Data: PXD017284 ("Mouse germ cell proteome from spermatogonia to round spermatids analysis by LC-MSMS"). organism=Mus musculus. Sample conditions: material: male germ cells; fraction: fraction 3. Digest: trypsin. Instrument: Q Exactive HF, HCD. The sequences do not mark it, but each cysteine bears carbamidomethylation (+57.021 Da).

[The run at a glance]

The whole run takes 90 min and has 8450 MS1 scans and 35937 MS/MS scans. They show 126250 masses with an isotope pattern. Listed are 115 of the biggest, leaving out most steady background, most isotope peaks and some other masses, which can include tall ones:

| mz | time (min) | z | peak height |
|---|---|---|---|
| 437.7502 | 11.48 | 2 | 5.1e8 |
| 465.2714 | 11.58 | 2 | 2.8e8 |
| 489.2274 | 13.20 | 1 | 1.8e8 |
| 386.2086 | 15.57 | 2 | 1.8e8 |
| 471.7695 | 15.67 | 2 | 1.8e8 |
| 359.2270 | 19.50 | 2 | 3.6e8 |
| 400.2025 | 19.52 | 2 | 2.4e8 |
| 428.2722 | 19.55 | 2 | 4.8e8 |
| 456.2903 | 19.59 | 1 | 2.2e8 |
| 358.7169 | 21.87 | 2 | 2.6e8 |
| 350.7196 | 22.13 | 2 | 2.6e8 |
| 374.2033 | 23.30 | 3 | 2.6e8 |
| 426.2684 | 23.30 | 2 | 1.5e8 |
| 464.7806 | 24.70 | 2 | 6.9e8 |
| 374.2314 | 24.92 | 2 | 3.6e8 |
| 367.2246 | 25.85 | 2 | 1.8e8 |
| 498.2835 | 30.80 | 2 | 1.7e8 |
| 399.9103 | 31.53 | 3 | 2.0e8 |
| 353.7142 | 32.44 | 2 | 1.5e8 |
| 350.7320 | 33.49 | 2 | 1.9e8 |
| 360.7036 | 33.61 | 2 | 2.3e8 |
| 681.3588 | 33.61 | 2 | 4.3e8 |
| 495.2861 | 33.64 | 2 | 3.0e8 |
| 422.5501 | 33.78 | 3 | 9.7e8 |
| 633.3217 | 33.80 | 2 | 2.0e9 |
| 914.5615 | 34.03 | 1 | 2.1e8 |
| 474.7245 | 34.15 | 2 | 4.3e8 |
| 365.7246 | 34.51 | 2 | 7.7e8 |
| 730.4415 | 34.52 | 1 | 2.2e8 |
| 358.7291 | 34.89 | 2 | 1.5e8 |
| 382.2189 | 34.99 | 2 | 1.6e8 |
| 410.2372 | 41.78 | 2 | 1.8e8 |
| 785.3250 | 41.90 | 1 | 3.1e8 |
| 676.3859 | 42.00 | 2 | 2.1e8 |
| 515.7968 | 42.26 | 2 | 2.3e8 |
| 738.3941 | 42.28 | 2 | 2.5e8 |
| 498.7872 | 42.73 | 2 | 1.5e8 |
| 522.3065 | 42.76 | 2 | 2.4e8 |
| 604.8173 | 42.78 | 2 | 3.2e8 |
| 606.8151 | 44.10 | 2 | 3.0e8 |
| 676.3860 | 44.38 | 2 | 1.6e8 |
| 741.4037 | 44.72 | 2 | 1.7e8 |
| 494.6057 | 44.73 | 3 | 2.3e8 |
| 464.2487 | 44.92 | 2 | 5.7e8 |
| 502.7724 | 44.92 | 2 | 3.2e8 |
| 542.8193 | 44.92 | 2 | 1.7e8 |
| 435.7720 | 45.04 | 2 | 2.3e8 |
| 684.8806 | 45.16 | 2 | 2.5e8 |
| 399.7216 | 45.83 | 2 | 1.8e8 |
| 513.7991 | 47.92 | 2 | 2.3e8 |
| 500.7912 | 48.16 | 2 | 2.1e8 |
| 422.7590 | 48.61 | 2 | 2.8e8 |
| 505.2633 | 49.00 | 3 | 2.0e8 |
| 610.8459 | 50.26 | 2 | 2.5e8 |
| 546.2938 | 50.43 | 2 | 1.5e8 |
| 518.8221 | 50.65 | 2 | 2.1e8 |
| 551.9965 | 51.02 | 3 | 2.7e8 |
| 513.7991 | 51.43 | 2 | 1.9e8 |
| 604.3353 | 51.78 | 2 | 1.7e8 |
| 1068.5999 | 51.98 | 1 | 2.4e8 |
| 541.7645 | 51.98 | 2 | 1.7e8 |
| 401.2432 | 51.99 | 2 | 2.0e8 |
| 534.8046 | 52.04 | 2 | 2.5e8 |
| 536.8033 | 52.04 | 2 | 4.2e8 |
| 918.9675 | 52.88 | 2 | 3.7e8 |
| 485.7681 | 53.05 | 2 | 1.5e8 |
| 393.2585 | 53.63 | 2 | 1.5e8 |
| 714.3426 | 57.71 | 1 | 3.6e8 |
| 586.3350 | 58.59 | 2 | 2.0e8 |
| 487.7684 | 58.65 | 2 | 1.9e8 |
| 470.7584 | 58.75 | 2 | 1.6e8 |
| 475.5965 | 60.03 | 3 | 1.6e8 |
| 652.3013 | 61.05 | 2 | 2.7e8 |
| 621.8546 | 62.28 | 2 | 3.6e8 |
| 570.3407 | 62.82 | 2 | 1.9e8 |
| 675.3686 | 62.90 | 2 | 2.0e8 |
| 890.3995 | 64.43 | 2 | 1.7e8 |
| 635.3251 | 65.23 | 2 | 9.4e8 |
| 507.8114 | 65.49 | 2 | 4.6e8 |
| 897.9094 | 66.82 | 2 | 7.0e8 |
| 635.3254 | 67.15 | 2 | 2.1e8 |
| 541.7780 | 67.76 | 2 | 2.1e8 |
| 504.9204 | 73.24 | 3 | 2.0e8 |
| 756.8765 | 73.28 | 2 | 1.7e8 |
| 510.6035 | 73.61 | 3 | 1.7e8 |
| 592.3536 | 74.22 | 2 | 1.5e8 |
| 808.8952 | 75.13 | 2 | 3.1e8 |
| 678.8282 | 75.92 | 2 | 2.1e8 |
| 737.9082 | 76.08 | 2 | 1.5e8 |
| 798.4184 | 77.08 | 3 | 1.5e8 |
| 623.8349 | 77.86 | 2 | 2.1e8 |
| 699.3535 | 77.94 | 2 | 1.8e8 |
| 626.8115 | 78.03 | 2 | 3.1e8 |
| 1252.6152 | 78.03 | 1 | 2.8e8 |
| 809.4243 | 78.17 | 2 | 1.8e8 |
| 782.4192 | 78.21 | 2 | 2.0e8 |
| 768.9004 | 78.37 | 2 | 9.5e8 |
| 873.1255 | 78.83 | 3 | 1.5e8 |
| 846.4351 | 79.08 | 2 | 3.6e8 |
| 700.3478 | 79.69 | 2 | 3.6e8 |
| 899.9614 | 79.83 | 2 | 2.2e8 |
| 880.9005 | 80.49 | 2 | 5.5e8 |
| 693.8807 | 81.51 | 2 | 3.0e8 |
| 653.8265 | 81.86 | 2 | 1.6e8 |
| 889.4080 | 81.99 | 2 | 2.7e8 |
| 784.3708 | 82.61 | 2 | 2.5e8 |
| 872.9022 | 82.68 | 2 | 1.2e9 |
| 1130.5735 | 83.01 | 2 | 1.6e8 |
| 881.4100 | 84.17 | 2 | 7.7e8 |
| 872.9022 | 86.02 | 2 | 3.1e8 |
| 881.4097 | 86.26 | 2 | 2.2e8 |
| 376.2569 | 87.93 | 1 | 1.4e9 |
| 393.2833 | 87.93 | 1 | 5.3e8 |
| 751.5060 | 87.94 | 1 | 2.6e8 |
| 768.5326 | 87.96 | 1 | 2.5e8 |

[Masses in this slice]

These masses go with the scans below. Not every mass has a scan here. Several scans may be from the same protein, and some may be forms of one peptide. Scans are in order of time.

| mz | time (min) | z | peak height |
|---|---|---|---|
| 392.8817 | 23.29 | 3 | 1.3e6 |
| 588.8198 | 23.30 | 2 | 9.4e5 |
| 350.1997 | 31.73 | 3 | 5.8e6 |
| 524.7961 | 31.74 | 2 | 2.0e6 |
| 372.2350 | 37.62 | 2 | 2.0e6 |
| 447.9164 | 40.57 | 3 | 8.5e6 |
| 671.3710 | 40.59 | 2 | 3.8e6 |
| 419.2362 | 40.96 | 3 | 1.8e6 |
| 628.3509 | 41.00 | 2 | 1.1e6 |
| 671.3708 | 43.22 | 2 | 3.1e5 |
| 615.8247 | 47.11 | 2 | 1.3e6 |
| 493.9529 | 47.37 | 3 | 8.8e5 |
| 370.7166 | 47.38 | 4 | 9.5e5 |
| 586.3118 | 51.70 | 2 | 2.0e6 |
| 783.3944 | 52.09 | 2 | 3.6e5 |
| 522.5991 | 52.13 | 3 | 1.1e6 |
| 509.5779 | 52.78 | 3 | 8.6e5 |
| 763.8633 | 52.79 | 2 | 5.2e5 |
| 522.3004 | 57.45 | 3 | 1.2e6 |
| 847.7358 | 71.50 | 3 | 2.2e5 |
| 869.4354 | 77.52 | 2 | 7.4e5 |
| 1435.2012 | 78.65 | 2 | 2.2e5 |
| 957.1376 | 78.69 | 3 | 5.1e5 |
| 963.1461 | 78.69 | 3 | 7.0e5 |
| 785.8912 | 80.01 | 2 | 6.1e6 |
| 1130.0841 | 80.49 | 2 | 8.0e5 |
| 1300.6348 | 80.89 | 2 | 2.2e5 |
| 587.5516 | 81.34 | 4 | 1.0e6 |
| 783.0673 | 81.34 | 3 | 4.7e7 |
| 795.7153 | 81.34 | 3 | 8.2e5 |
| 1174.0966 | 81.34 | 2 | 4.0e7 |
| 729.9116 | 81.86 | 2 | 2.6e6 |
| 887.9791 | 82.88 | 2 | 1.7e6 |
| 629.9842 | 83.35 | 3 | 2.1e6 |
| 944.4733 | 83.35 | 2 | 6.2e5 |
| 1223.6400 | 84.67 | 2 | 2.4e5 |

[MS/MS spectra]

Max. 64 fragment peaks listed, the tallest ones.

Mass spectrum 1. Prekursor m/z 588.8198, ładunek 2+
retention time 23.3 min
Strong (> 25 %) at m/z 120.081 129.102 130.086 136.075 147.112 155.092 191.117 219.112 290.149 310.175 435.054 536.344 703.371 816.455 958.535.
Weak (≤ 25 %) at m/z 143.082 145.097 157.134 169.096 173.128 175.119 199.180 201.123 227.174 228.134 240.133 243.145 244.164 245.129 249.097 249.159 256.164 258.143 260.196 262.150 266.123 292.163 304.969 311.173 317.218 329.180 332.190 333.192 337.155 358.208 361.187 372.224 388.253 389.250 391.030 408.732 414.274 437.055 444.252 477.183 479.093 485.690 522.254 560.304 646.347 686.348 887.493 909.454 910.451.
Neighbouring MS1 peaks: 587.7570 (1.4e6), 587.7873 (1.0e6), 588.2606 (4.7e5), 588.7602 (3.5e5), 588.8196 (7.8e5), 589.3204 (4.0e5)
Likeliest peptide: AFAAIGEQNKK (prob. 99%)
Marked peaks: 120.081 is Imm-F; 129.102 is y1-H2O+; 130.086 is y1-NH3+; 143.082 is internal AA; 147.112 is y1+; 191.117 is a2+; 219.112 is b2+; 243.145 is internal NK; 256.164 is internal AAI; 290.149 is b3+; 333.192 is a4+; 361.187 is b4+; 372.224 is y3-NH3+; 389.250 is y3+; 408.732 is y7++; 444.252 is y8++; 646.347 is y5+; 686.348 is y6-NH3+; 703.371 is y6+; 816.455 is y7+; 887.493 is y8+; 958.535 is y9+

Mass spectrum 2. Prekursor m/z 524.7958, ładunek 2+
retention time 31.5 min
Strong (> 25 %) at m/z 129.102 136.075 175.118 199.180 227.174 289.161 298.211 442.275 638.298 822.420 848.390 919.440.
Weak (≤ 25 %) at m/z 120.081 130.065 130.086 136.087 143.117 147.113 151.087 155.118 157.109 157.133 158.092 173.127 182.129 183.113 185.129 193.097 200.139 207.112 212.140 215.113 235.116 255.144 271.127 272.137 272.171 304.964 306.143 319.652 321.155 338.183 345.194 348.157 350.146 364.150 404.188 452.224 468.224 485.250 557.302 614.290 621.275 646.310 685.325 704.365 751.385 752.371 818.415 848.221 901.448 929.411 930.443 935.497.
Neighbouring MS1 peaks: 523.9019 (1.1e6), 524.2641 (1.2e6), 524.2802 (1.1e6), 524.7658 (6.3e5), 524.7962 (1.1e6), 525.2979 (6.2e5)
Likeliest peptide: IIALPHDNR (prob. 99%)
Marked peaks: 157.109 is y1-H2O+; 158.092 is y1-NH3+; 175.118 is y1+; 199.180 is a2+; 227.174 is b2+; 271.127 is y4++; 272.137 is y2-NH3+; 289.161 is y2+; 298.211 is b3+; 319.652 is y5++; 350.146 is internal PHD; 404.188 is y3+; 621.275 is y5-NH3+; 638.298 is y5+; 751.385 is y6+; 822.420 is y7+; 935.497 is y8+
Likely also present: KAYAEFYR, charge 2, m/z 524.26; its peaks: 200.139 is b2+; 338.183 is y2+; 485.250 is y3+; 614.290 is y4+; 685.325 is y5+; 848.390 is y6+

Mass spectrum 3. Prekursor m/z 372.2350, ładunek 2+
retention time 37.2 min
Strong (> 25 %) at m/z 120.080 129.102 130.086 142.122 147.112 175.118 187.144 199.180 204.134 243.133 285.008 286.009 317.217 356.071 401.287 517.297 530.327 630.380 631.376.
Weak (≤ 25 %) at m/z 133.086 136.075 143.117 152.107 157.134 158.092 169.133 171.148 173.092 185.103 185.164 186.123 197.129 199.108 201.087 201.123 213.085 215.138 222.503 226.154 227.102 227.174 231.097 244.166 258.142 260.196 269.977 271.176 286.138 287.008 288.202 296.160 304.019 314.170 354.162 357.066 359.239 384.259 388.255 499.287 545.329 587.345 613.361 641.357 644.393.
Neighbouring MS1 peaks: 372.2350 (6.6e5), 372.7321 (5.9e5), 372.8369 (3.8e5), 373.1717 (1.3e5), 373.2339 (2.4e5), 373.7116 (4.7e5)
Likeliest peptide: IIEALGK (prob. 60%); LLEALGK (prob. 40%)
I/L variants: identical fragment masses.
Marked peaks under the best match: 129.102 is y1-H2O+; 130.086 is y1-NH3+; 147.112 is y1+; 186.123 is y2-H2O+; 199.180 is a2+; 204.134 is y2+; 227.174 is b2+; 296.160 is internal IEA-H2O; 314.170 is internal IEA; 317.217 is y3+; 388.255 is y4+; 499.287 is y5-H2O+; 517.297 is y5+; 630.380 is y6+

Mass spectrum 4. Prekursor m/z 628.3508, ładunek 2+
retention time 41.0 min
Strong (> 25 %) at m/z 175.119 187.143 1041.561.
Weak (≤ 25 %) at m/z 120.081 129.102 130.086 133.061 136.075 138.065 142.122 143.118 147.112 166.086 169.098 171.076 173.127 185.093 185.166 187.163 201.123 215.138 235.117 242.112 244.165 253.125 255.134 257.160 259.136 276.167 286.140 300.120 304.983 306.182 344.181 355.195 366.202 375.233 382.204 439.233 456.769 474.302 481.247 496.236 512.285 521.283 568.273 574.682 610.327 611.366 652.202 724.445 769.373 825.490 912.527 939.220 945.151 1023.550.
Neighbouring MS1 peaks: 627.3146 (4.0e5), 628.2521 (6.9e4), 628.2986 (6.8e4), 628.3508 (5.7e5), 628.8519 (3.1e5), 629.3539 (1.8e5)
Likeliest peptide: TIESTIHVVTR (prob. 99%)
Marked peaks: 173.127 is internal VT-CO; 175.119 is y1+; 187.143 is a2+; 201.123 is internal VT; 215.138 is b2+; 259.136 is y2-NH3+; 276.167 is y2+; 306.182 is y5++; 344.181 is b3+; 375.233 is y3+; 456.769 is y8++; 474.302 is y4+; 512.285 is y9-H2O++; 521.283 is y9++; 611.366 is y5+; 724.445 is y6+; 825.490 is y7+; 912.527 is y8+; 1023.550 is y9-H2O+; 1041.561 is y9+

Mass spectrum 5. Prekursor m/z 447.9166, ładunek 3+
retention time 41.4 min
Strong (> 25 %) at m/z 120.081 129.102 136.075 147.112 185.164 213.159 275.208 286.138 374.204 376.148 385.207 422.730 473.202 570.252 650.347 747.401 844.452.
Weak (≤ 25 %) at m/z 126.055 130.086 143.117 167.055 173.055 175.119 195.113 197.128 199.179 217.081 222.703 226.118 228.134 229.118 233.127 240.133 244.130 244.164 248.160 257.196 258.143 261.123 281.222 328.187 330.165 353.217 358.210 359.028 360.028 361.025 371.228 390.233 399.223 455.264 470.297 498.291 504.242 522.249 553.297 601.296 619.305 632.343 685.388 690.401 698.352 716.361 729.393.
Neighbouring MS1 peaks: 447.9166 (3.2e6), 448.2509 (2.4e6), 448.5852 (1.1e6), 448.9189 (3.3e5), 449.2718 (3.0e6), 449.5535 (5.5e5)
Likeliest peptide: VLDGIPPPYDKK (prob. 99%)
Marked peaks: 129.102 is y1-H2O+; 130.086 is y1-NH3+; 136.075 is Imm-Y; 147.112 is y1+; 173.055 is internal DG; 185.164 is a2+; 195.113 is internal PP; 213.159 is b2+; 229.118 is internal LD; 233.127 is internal PY-CO; 244.130 is internal DK; 257.196 is y2-H2O+; 261.123 is internal PY; 275.208 is y2+; 286.138 is internal LDG; 328.187 is b3+; 374.204 is y6++; 376.148 is internal PYD; 385.207 is b4+; 390.233 is y3+; 399.223 is internal LDGI; 422.730 is y7++; 470.297 is a5+; 473.202 is internal PPYD; 498.291 is b5+; 504.242 is internal PYDK; 553.297 is y4+; 570.252 is internal PPPYD; 601.296 is internal PPYDK; 632.343 is y5-H2O+; 650.347 is y5+; 698.352 is internal PPPYDK; 729.393 is y6-H2O+; 747.401 is y6+; 844.452 is y7+

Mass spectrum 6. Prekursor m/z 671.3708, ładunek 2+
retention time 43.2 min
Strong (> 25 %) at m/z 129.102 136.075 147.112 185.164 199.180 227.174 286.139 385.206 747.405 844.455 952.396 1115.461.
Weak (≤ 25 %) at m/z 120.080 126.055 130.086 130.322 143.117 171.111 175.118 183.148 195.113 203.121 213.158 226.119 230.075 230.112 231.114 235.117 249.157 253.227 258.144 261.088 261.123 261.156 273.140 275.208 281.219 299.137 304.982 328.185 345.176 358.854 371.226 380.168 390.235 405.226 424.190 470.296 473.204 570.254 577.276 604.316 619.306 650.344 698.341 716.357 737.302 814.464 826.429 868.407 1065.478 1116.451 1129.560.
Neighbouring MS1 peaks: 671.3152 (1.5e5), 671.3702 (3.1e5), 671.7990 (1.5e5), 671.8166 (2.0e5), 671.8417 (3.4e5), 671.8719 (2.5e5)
Same neutral mass as scan 5, in a different charge state, but 2 min later. Recurring here: that scan's b3+, b4+, y1+, y2+, y3+, y5+, y6+ and y7+.
Likeliest peptide: VLDGIPPPYDKK (prob. 99%)
Marked peaks: 129.102 is y1-H2O+; 130.086 is y1-NH3+; 136.075 is Imm-Y; 143.117 is internal GI-CO; 147.112 is y1+; 171.111 is internal GI; 185.164 is a2+; 195.113 is internal PP; 213.158 is b2+; 261.123 is internal PY; 275.208 is y2+; 286.139 is internal LDG; 328.185 is b3+; 385.206 is b4+; 390.235 is y3+; 473.204 is internal PPYD; 570.254 is internal PPPYD; 650.344 is y5+; 747.405 is y6+; 844.455 is y7+

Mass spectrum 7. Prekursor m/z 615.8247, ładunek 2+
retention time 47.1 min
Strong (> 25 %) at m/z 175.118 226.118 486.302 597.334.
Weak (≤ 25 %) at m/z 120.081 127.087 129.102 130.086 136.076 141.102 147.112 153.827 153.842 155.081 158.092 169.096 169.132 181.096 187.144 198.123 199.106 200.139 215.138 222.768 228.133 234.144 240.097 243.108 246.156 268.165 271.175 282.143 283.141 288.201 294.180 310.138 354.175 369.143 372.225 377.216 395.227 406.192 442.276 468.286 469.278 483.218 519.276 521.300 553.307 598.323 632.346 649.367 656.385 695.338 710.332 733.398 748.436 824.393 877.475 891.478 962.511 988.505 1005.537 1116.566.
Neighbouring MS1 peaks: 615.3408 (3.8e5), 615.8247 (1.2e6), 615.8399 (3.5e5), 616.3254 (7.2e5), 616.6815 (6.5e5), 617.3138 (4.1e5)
Likeliest peptide: PQQEVQNIFK (prob. 99%)
Marked peaks: 120.081 is Imm-F; 129.102 is y1-H2O+; 130.086 is y1-NH3+; 147.112 is y1+; 198.123 is a2+; 226.118 is b2+; 294.180 is y2+; 354.175 is b3+; 483.218 is b4+; 521.300 is y4+; 632.346 is y5-NH3+; 649.367 is y5+; 748.436 is y6+; 824.393 is b7+; 877.475 is y7+; 988.505 is y8-NH3+; 1005.537 is y8+; 1116.566 is y9-NH3+

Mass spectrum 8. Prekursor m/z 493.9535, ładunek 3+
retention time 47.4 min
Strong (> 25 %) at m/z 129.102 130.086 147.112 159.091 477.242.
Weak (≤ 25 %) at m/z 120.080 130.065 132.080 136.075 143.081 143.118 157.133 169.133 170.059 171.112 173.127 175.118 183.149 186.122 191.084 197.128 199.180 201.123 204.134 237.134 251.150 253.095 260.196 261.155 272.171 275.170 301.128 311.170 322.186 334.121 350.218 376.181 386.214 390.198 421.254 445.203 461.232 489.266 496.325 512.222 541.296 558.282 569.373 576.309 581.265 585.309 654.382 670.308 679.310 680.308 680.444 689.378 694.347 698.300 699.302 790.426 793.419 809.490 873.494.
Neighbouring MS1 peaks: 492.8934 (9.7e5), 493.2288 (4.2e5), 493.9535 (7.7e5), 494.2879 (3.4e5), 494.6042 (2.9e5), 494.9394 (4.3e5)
Likeliest peptide: LKGSGN(+0.98)LEAIHVIK (prob. 85%)
Marked peaks: 129.102 is y1-H2O+; 130.086 is y1-NH3+; 147.112 is y1+; 260.196 is y2+; 496.325 is y4+; 558.282 is b6+; 680.444 is y6+; 809.490 is y7+

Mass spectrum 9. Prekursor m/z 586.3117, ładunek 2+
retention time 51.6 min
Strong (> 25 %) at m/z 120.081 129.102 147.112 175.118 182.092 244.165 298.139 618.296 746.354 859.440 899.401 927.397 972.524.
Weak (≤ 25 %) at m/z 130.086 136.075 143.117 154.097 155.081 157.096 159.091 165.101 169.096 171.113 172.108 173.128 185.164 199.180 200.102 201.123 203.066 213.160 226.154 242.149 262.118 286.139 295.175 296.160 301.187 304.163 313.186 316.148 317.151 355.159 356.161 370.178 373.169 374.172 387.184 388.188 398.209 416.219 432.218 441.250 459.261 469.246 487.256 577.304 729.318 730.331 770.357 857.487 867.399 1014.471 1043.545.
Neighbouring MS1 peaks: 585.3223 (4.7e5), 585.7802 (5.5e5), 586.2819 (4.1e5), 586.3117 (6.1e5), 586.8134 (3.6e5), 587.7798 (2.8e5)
Likeliest peptide: QALIQWQER (prob. 99%)
Marked peaks: 159.091 is Imm-W; 172.108 is a2+; 175.118 is y1+; 182.092 is b2-H2O+; 200.102 is b2+; 295.175 is b3-H2O+; 296.160 is b3-NH3+; 304.163 is y2+; 313.186 is b3+; 432.218 is y3+; 577.304 is precursor-H2O++; 618.296 is y4+; 746.354 is y5+; 859.440 is y6+; 972.524 is y7+

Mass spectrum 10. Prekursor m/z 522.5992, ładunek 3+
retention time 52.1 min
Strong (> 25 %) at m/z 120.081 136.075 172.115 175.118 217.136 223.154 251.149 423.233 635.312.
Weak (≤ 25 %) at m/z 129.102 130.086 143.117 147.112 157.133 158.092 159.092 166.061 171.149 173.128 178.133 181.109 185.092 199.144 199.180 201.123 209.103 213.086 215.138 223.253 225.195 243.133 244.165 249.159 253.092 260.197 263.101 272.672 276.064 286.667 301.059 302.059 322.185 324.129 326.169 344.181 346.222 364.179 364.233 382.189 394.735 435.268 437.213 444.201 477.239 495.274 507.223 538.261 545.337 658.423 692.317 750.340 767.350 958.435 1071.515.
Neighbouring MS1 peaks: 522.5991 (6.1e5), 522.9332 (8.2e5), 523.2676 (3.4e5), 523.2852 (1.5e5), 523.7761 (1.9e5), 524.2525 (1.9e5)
Likeliest peptide: MIHLLAHDPDFTR (prob. 99%)
Marked peaks: 120.081 is Imm-F; 158.092 is y1-NH3+; 175.118 is y1+; 181.109 is internal AH-CO; 185.092 is internal DP-CO; 209.103 is internal AH; 213.086 is internal DP; 217.136 is a2+; 223.154 is internal IH-CO; 251.149 is internal IH; 253.092 is internal HD; 263.101 is internal DF; 322.185 is internal LAH; 324.129 is internal AHD; 364.179 is b3-H2O+; 364.233 is internal IHL; 382.189 is b3+; 423.233 is y3+; 435.268 is internal HLLA; 437.213 is internal LAHD; 444.201 is y7++; 495.274 is b4+; 538.261 is y4+; 635.312 is y5+; 750.340 is y6+; 958.435 is y8+; 1071.515 is y9+

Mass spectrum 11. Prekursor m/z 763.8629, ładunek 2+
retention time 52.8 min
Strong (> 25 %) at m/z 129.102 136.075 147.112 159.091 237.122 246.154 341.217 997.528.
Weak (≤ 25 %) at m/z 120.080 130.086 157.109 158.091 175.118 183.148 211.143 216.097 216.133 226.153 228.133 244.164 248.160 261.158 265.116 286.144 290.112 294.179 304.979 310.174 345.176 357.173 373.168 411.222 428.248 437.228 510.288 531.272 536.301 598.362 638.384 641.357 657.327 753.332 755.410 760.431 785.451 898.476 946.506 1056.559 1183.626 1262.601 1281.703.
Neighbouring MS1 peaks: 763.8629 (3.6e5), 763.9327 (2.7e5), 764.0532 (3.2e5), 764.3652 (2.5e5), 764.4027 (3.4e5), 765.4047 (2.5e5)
Likeliest peptide: TYNSDWHLVTYK (prob. 99%)
Marked peaks: 129.102 is y1-H2O+; 130.086 is y1-NH3+; 136.075 is Imm-Y; 147.112 is y1+; 159.091 is Imm-W; 237.122 is a2+; 265.116 is b2+; 310.174 is y2+; 411.222 is y3+; 437.228 is internal WHL; 510.288 is y4+; 531.272 is y8++; 760.431 is y6+; 946.506 is y7+; 1262.601 is y10+

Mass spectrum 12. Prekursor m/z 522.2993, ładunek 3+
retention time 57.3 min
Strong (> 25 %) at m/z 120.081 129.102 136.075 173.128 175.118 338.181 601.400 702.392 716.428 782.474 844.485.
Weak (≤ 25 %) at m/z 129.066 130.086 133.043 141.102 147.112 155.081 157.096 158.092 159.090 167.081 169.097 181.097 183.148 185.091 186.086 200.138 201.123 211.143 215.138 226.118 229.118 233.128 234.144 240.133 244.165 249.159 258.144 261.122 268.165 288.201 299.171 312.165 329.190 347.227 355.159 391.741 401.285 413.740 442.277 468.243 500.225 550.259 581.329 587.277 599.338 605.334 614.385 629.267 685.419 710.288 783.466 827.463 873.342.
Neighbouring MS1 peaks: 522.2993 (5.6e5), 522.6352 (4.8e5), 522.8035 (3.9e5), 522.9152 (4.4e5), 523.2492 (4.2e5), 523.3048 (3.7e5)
Likeliest peptide: EKDLLPSPAGPILSK (prob. 99%)
Marked peaks: 129.102 is y1-H2O+; 130.086 is y1-NH3+; 147.112 is y1+; 234.144 is y2+; 240.133 is b2-H2O+; 258.144 is b2+; 347.227 is y3+; 355.159 is b3-H2O+; 391.741 is y8++; 468.243 is b4-H2O+; 581.329 is b5-H2O+; 599.338 is b5+; 614.385 is y6+; 685.419 is y7+; 782.474 is y8+

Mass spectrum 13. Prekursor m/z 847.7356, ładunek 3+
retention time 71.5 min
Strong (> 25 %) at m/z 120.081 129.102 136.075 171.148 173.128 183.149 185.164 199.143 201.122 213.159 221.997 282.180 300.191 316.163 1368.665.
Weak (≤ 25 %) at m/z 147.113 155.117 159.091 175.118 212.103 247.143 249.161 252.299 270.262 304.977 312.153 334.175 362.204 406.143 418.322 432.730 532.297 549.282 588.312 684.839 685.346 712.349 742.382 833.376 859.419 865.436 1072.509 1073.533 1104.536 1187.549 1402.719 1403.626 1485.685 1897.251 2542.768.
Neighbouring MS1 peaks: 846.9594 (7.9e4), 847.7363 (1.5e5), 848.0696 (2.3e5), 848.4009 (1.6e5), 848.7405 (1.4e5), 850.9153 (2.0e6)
Likeliest peptide: VVTVFSVADGYSEN(+0.98)NVFYGHHAK (prob. 75%); VVTVFSVADGYSENN(+0.98)VFYGHHAK (prob. 15%)
Localization is not certain.
Marked peaks under the best match: 120.081 is Imm-F; 129.102 is y1-H2O+; 136.075 is Imm-Y; 147.113 is y1+; 171.148 is a2+; 199.143 is b2+; 201.122 is y2-NH3+; 247.143 is internal VF; 282.180 is b3-H2O+; 300.191 is b3+; 316.163 is internal VFS-H2O; 334.175 is internal VFS; 549.282 is y5+; 712.349 is y6+; 859.419 is y7+; 1187.549 is y10+; 1403.626 is y12+

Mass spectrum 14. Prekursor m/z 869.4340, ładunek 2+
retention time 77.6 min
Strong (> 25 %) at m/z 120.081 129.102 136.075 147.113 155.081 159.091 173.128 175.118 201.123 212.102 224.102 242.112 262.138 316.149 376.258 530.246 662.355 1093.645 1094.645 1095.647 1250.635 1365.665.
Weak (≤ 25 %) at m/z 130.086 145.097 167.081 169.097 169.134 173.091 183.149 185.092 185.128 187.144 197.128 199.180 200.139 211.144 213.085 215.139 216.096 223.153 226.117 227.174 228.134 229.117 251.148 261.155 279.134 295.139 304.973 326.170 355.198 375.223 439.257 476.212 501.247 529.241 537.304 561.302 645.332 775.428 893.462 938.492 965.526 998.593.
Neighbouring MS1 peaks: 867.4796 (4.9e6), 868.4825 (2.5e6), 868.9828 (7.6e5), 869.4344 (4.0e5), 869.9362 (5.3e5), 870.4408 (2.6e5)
Likeliest peptide: ATSIDPNTYITWIDK (prob. 99%)
Marked peaks: 129.102 is y1-H2O+; 130.086 is y1-NH3+; 136.075 is Imm-Y; 145.097 is a2+; 147.113 is y1+; 155.081 is b2-H2O+; 159.091 is Imm-W; 173.091 is b2+; 242.112 is b3-H2O+; 262.138 is y2+; 316.149 is internal SID; 326.170 is internal IDP; 355.198 is b4-H2O+; 375.223 is y3+; 476.212 is internal PNTY; 561.302 is y4+; 645.332 is y5-NH3+; 662.355 is y5+; 775.428 is y6+; 938.492 is y7+; 1250.635 is y10+; 1365.665 is y11+

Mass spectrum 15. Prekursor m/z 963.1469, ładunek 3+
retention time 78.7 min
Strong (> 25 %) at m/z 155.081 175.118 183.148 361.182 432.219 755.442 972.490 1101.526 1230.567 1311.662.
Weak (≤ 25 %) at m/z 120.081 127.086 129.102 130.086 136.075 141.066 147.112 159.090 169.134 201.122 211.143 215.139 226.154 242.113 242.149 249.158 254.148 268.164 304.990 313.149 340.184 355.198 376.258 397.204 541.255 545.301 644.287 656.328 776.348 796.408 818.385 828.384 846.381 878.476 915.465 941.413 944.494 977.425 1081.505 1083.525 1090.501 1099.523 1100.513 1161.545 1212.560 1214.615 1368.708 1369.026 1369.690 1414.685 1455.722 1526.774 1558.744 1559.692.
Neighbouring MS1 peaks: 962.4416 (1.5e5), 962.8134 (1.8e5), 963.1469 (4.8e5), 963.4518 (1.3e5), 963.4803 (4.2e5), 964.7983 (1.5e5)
Likeliest peptide: GPVPSTSGLSSEM(+15.99)LASGPIEGCPLLAGER picked at isotope +2 (prob. 90%)
Marked peaks: 127.086 is a2+; 155.081 is b2+; 175.118 is y1+; 183.148 is internal PI-CO; 201.122 is internal LS; 211.143 is internal PI; 226.154 is a3+; 242.113 is internal SGP; 242.149 is internal LAG; 254.148 is b3+; 268.164 is internal GPI; 313.149 is internal ASGP; 340.184 is internal PIE; 355.198 is internal SGPI; 361.182 is y3+; 397.204 is internal GPIE; 432.219 is y4+; 545.301 is y5+; 656.328 is y12++; 755.442 is y7+; 796.408 is b9+; 915.465 is y8+; 972.490 is y9+; 1081.505 is b12-H2O+; 1083.525 is y10-H2O+; 1099.523 is b12+; 1101.526 is y10+; 1214.615 is y11+; 1311.662 is y12+; 1368.708 is y13+; 1414.685 is y28++; 1455.722 is y14+; 1526.774 is y15+

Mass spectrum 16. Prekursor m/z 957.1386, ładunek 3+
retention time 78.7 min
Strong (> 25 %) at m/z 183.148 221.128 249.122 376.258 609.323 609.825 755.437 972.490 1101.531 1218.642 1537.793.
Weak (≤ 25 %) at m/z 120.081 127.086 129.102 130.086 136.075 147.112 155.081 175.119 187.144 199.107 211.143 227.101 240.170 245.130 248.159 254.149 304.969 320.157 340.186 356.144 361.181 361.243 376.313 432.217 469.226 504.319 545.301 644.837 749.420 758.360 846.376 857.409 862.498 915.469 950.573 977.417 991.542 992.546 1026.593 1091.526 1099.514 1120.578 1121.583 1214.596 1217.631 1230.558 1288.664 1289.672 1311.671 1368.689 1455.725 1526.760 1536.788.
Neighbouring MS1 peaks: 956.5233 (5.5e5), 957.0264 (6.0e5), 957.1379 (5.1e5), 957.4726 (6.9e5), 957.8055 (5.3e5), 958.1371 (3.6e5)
Likeliest peptide: GPVPSTSGLSSEMLASGPIEGCPLLAGER (prob. 99%)
Marked peaks: 127.086 is a2+; 155.081 is b2+; 175.119 is y1+; 254.149 is b3+; 340.186 is internal PIE; 361.181 is y3+; 432.217 is y4+; 545.301 is y5+; 755.437 is y7+; 915.469 is y8+; 972.490 is y9+; 1099.514 is b12+; 1101.531 is y10+; 1230.558 is b13+; 1311.671 is y12+; 1368.689 is y13+; 1455.725 is y14+; 1526.760 is y15+

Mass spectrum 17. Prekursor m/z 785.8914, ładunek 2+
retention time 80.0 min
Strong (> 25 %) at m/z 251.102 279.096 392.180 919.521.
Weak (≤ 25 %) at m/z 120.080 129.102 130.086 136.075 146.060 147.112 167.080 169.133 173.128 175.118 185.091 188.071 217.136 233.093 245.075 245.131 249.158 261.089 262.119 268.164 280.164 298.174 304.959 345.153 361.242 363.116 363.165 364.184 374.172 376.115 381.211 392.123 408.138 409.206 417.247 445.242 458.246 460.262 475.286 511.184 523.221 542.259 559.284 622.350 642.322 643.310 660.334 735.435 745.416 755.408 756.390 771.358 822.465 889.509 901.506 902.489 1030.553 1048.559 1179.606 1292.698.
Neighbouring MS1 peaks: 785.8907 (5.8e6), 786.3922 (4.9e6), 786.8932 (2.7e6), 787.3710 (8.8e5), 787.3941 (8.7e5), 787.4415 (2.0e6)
Likeliest peptide: DYIMEPSIFNTLK (prob. 99%)
Marked peaks: 120.080 is Imm-F; 129.102 is y1-H2O+; 130.086 is y1-NH3+; 136.075 is Imm-Y; 147.112 is y1+; 167.080 is internal PS-H2O; 185.091 is internal PS; 217.136 is internal IM-CO; 245.131 is internal IM; 251.102 is a2+; 261.089 is b2-H2O+; 262.119 is internal FN; 279.096 is b2+; 280.164 is internal PSI-H2O; 298.174 is internal PSI; 345.153 is internal FNT-H2O; 361.242 is y3+; 363.165 is internal FNT; 364.184 is a3+; 374.172 is b3-H2O+; 392.180 is b3+; 445.242 is internal PSIF; 460.262 is y8++; 475.286 is y4+; 523.221 is b4+; 559.284 is internal PSIFN; 622.350 is y5+; 660.334 is internal PSIFNT; 735.435 is y6+; 822.465 is y7+; 901.506 is y8-H2O+; 902.489 is y8-NH3+; 919.521 is y8+; 1030.553 is y9-H2O+; 1048.559 is y9+; 1179.606 is y10+; 1292.698 is y11+

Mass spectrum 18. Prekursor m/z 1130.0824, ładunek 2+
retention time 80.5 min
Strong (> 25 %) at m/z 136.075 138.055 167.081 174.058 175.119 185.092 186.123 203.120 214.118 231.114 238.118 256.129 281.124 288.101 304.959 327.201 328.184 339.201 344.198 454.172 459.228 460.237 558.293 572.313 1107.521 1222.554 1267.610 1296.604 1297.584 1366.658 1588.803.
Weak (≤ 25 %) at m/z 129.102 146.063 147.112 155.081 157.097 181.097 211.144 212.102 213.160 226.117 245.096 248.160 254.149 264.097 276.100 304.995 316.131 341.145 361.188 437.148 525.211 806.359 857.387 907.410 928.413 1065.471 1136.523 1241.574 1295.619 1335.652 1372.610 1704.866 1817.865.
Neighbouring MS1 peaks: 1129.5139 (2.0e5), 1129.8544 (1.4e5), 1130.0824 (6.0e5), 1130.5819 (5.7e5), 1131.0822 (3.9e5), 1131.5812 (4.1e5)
Likeliest peptide: MVLVDLPGVIN(+0.98)TVTSGMAPDTK (prob. 98%)
Marked peaks: 129.102 is y1-H2O+; 147.112 is y1+; 203.120 is a2+; 231.114 is b2+; 248.160 is y2+; 254.149 is internal PGV; 276.100 is internal SGM; 328.184 is internal LVD; 344.198 is b3+; 460.237 is y4+; 558.293 is b5+; 806.359 is y8+; 907.410 is y9+; 1107.521 is y11+; 1222.554 is y12+; 1335.652 is y13+; 1588.803 is y16+

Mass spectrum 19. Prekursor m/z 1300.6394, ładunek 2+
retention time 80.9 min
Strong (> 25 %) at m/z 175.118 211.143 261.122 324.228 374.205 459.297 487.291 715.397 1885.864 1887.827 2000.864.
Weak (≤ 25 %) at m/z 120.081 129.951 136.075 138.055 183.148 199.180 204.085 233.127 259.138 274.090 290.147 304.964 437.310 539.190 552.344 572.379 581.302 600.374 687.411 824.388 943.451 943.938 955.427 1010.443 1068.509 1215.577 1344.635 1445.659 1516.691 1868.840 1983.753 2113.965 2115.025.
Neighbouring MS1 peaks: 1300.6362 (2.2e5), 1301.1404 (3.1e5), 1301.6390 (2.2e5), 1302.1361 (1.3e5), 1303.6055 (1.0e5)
Likeliest peptide: YPLIIDPSGQATEFIMNEYKDR (prob. 90%)
Marked peaks: 120.081 is Imm-F; 136.075 is Imm-Y; 175.118 is y1+; 183.148 is internal PL-CO; 211.143 is internal PL; 233.127 is a2+; 261.122 is b2+; 290.147 is y2+; 324.228 is internal PLI; 374.205 is b3+; 437.310 is internal PLII; 459.297 is a4+; 487.291 is b4+; 572.379 is a5+; 581.302 is y4+; 600.374 is b5+; 715.397 is b6+; 824.388 is y6+; 943.451 is y16++; 955.427 is y7+; 1068.509 is y8+; 1215.577 is y9+; 1344.635 is y10+; 1445.659 is y11+; 1516.691 is y12+; 1868.840 is y16-NH3+; 1885.864 is y16+; 2000.864 is y17+; 2113.965 is y18+

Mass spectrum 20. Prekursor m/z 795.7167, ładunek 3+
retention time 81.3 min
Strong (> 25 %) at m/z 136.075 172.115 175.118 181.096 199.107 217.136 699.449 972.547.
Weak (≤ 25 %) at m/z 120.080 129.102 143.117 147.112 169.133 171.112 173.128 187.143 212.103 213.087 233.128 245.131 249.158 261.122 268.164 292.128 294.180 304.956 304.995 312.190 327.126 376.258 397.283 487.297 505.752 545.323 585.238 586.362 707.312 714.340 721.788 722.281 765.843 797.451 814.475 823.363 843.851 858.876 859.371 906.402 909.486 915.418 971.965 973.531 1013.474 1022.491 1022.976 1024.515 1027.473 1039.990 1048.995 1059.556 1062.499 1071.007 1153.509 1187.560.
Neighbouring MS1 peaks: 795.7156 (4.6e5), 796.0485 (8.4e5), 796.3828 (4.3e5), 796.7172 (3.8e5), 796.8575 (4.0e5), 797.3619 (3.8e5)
Likeliest peptide: MLPTIIADNAGYDSADLVAQLR with a calcium ion in place of two protons (+37.947 Da); the site is not settled (prob. 90%)
Marked peaks: 136.075 is Imm-Y; 143.117 is internal VA-CO; 171.112 is internal VA; 175.118 is y1+; 181.096 is internal PT-H2O; 199.107 is internal PT; 217.136 is a2+; 245.131 is b2+; 292.128 is internal AGY; 294.180 is internal LPT-H2O; 312.190 is internal LPT; 487.297 is y4+; 586.362 is y5+; 699.449 is y6+; 714.340 is y20+++; 765.843 is y14++; 797.451 is y7-NH3+; 814.475 is y7+; 823.363 is y15++; 858.876 is y16++; 859.371 is y16++ iso1; 906.402 is y17-H2O++; 915.418 is y17++; 971.965 is y18++; 972.547 is y9+; 1013.474 is y19-H2O++; 1022.491 is y19++; 1062.499 is y20-NH3++; 1071.007 is y20++

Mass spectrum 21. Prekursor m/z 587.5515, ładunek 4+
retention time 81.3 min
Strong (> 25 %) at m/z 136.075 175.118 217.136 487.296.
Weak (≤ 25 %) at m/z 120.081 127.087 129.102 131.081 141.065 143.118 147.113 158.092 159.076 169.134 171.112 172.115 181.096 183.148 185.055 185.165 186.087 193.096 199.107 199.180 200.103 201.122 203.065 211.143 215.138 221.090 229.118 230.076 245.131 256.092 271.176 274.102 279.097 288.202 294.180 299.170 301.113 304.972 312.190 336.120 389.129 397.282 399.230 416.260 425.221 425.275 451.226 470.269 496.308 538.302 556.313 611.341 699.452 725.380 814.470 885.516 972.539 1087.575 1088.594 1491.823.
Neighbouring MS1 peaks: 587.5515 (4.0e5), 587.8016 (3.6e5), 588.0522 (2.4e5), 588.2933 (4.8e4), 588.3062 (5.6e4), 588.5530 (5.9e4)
Compared with scan 20, this peptide measures about 37.95 Da lighter. Shared peaks include scan 20's b2+, y1+, y4+, y6+, y7+ and y9+.
Likeliest peptide: MLPTIIADNAGYDSADLVAQLR (prob. 99%)
Marked peaks: 131.081 is internal SA-CO; 136.075 is Imm-Y; 141.065 is internal SA-H2O; 143.118 is internal VA-CO; 158.092 is y1-NH3+; 159.076 is internal SA; 171.112 is internal VA; 175.118 is y1+; 181.096 is internal PT-H2O; 183.148 is internal LP-CO; 185.055 is internal DS-H2O; 186.087 is internal NA; 193.096 is internal GY-CO; 199.107 is internal PT; 200.103 is internal AQ; 201.122 is internal DL-CO; 203.065 is internal DS; 211.143 is internal LP; 215.138 is internal TI; 217.136 is a2+; 221.090 is internal GY; 229.118 is internal DL; 230.076 is internal DN; 245.131 is b2+; 256.092 is internal DSA-H2O; 271.176 is y2-NH3+; 274.102 is internal DSA; 279.097 is internal YD; 288.202 is y2+; 294.180 is internal LPT-H2O; 299.170 is internal VAQ; 301.113 is internal ADN; 312.190 is internal LPT; 336.120 is internal GYD; 389.129 is internal DSAD; 399.230 is y3-NH3+; 416.260 is y3+; 425.221 is b4-H2O+; 425.275 is internal LPTI; 470.269 is y4-NH3+; 487.296 is y4+; 496.308 is internal PTIIA; 538.302 is b5-H2O+; 556.313 is b5+; 611.341 is internal PTIIAD; 699.452 is y6+; 814.470 is y7+; 885.516 is y8+; 972.539 is y9+; 1087.575 is y10+

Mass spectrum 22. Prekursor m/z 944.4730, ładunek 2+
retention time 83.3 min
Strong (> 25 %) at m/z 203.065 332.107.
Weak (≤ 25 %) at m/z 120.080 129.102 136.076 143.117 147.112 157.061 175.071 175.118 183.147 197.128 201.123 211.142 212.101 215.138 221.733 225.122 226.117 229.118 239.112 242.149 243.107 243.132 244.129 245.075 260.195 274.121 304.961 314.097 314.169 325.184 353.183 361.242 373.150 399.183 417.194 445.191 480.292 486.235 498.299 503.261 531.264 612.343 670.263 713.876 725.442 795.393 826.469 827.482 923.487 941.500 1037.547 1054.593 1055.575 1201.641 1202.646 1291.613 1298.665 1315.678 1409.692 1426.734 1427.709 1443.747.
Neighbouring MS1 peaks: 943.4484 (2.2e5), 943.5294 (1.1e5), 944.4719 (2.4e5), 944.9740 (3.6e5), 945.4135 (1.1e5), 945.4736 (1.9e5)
Likeliest peptide: SDEIQNFIDTLNHTLK (prob. 99%)
Marked peaks: 120.080 is Imm-F; 129.102 is y1-H2O+; 147.112 is y1+; 175.071 is a2+; 197.128 is internal TL-H2O; 201.123 is internal ID-CO; 203.065 is b2+; 215.138 is internal TL; 225.122 is internal EI-H2O; 229.118 is internal ID; 239.112 is internal HT; 242.149 is internal IQ; 243.107 is internal QN; 243.132 is internal EI; 245.075 is internal DE; 260.195 is y2+; 314.097 is b3-H2O+; 332.107 is b3+; 361.242 is y3+; 417.194 is a4+; 445.191 is b4+; 480.292 is y4-H2O+; 498.299 is y4+; 503.261 is internal IQNF; 612.343 is y5+; 670.263 is b6-NH3+; 713.876 is y12-NH3++; 826.469 is y7+; 923.487 is y8-H2O+; 941.500 is y8+; 1037.547 is y9-NH3+; 1054.593 is y9+; 1201.641 is y10+; 1202.646 is y10+ iso1; 1298.665 is y11-NH3+; 1315.678 is y11+; 1426.734 is y12-NH3+; 1443.747 is y12+

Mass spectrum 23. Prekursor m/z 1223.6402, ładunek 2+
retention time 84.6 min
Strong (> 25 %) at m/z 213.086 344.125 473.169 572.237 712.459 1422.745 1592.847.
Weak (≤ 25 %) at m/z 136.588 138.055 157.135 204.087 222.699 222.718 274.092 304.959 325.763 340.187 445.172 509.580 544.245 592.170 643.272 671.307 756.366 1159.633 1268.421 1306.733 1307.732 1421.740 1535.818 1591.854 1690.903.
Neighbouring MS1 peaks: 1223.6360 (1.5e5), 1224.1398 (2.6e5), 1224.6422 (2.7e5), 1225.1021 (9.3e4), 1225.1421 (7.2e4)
Likeliest peptide: ALPDMEVVGLN(+0.98)FSSATTPELLLK (prob. 60%)
Marked peaks: 157.135 is a2+; 340.187 is internal PEL; 344.125 is internal PDM; 473.169 is internal PDME; 572.237 is internal PDMEV; 671.307 is internal PDMEVV; 712.459 is y6+; 756.366 is b7+; 1306.733 is y12+; 1307.732 is y12+ iso1; 1421.740 is y13+; 1591.854 is y15+; 1690.903 is y16+

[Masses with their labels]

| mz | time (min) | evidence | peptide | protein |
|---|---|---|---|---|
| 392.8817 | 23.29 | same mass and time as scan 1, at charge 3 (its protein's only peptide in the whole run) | AFAAIGEQNKK | Lin28b (rests on one peptide) |
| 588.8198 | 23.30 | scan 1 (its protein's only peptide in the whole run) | AFAAIGEQNKK | Lin28b (rests on one peptide) |
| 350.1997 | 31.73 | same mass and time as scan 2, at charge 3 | IIALPHDNR | Wdr37 |
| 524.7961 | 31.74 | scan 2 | IIALPHDNR | Wdr37 |
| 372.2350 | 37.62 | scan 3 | IIEALGK (I or L uncertain) | Usp34 (or a close relative) |
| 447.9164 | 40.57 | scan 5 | VLDGIPPPYDKK | Rpl13a |
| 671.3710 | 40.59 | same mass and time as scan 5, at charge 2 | VLDGIPPPYDKK | Rpl13a |
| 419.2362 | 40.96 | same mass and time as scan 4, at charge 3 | TIESTIHVVTR | Usp34 |
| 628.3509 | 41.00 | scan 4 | TIESTIHVVTR | Usp34 |
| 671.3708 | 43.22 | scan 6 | VLDGIPPPYDKK | Rpl13a |
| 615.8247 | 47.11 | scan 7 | PQQEVQNIFK | Ap2a2 |
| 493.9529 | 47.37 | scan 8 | LKGSGN(+0.98)LEAIHVIK | Cct2 |
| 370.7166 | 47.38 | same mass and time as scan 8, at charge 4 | LKGSGN(+0.98)LEAIHVIK | Cct2 |
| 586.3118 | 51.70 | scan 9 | QALIQWQER | Usp34 |
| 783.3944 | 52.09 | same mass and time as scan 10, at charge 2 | MIHLLAHDPDFTR | Pds5a |
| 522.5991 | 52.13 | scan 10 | MIHLLAHDPDFTR | Pds5a |
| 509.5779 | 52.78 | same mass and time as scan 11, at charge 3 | TYNSDWHLVTYK | Dock9 |
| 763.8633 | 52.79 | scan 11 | TYNSDWHLVTYK | Dock9 |
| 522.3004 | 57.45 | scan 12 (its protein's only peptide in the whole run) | EKDLLPSPAGPILSK | Aff4 (rests on one peptide) |
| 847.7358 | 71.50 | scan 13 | VVTVFSVADGYSEN(+0.98)NVFYGHHAK (site uncertain) | Wdr1 |
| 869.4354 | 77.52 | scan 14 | ATSIDPNTYITWIDK | Dync1h1 |
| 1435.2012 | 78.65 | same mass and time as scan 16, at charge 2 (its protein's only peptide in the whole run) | GPVPSTSGLSSEMLASGPIEGCPLLAGER | Usp19 (rests on one peptide) |
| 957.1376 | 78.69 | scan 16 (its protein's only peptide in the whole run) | GPVPSTSGLSSEMLASGPIEGCPLLAGER | Usp19 (rests on one peptide) |
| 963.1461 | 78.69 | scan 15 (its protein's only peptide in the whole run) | GPVPSTSGLSSEM(+15.99)LASGPIEGCPLLAGER picked at isotope +2 | Usp19 (rests on one peptide) |
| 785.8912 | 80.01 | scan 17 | DYIMEPSIFNTLK | Nelfcd |
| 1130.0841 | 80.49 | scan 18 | MVLVDLPGVIN(+0.98)TVTSGMAPDTK | Opa1 |
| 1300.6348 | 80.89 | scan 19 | YPLIIDPSGQATEFIMNEYKDR | Dync1h1 |
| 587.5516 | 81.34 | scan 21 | MLPTIIADNAGYDSADLVAQLR | Cct2 |
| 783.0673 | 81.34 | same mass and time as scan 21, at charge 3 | MLPTIIADNAGYDSADLVAQLR | Cct2 |
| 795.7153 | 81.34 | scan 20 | MLPTIIADNAGYDSADLVAQLR + a calcium ion in place of two protons (+37.947 Da) (site open) | Cct2 |
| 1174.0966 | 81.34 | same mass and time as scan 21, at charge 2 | MLPTIIADNAGYDSADLVAQLR | Cct2 |
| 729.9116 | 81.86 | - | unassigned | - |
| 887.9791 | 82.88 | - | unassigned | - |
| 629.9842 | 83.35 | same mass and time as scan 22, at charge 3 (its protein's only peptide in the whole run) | SDEIQNFIDTLNHTLK | Fsd1l (rests on one peptide) |
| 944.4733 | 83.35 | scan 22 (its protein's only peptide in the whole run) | SDEIQNFIDTLNHTLK | Fsd1l (rests on one peptide) |
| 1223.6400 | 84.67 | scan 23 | ALPDMEVVGLN(+0.98)FSSATTPELLLK (uncertain) | Dync1h1, if the peptide is right |

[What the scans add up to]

- Scans 3, 4 and 9: 3 peptides of Ubiquitin carboxyl-terminal hydrolase 34 (Usp34, Q6ZQ93). These scans cover residues 1480-1486, 3056-3064 and 3562-3572 of its 3582 residues. 1 of the peptides could also come from a close relative.
- Scans 8, 20 and 21: 2 peptides of T-complex protein 1 subunit beta (Cct2, P80314). These scans cover residues 190-203 and 445-466 of its 535 residues.
- Scans 14 and 19: 2 peptides of Cytoplasmic dynein 1 heavy chain 1 (Dync1h1, Q9JHU4). These scans cover residues 1728-1742 and 3584-3605 of its 4644 residues. Scan 23 may belong here too.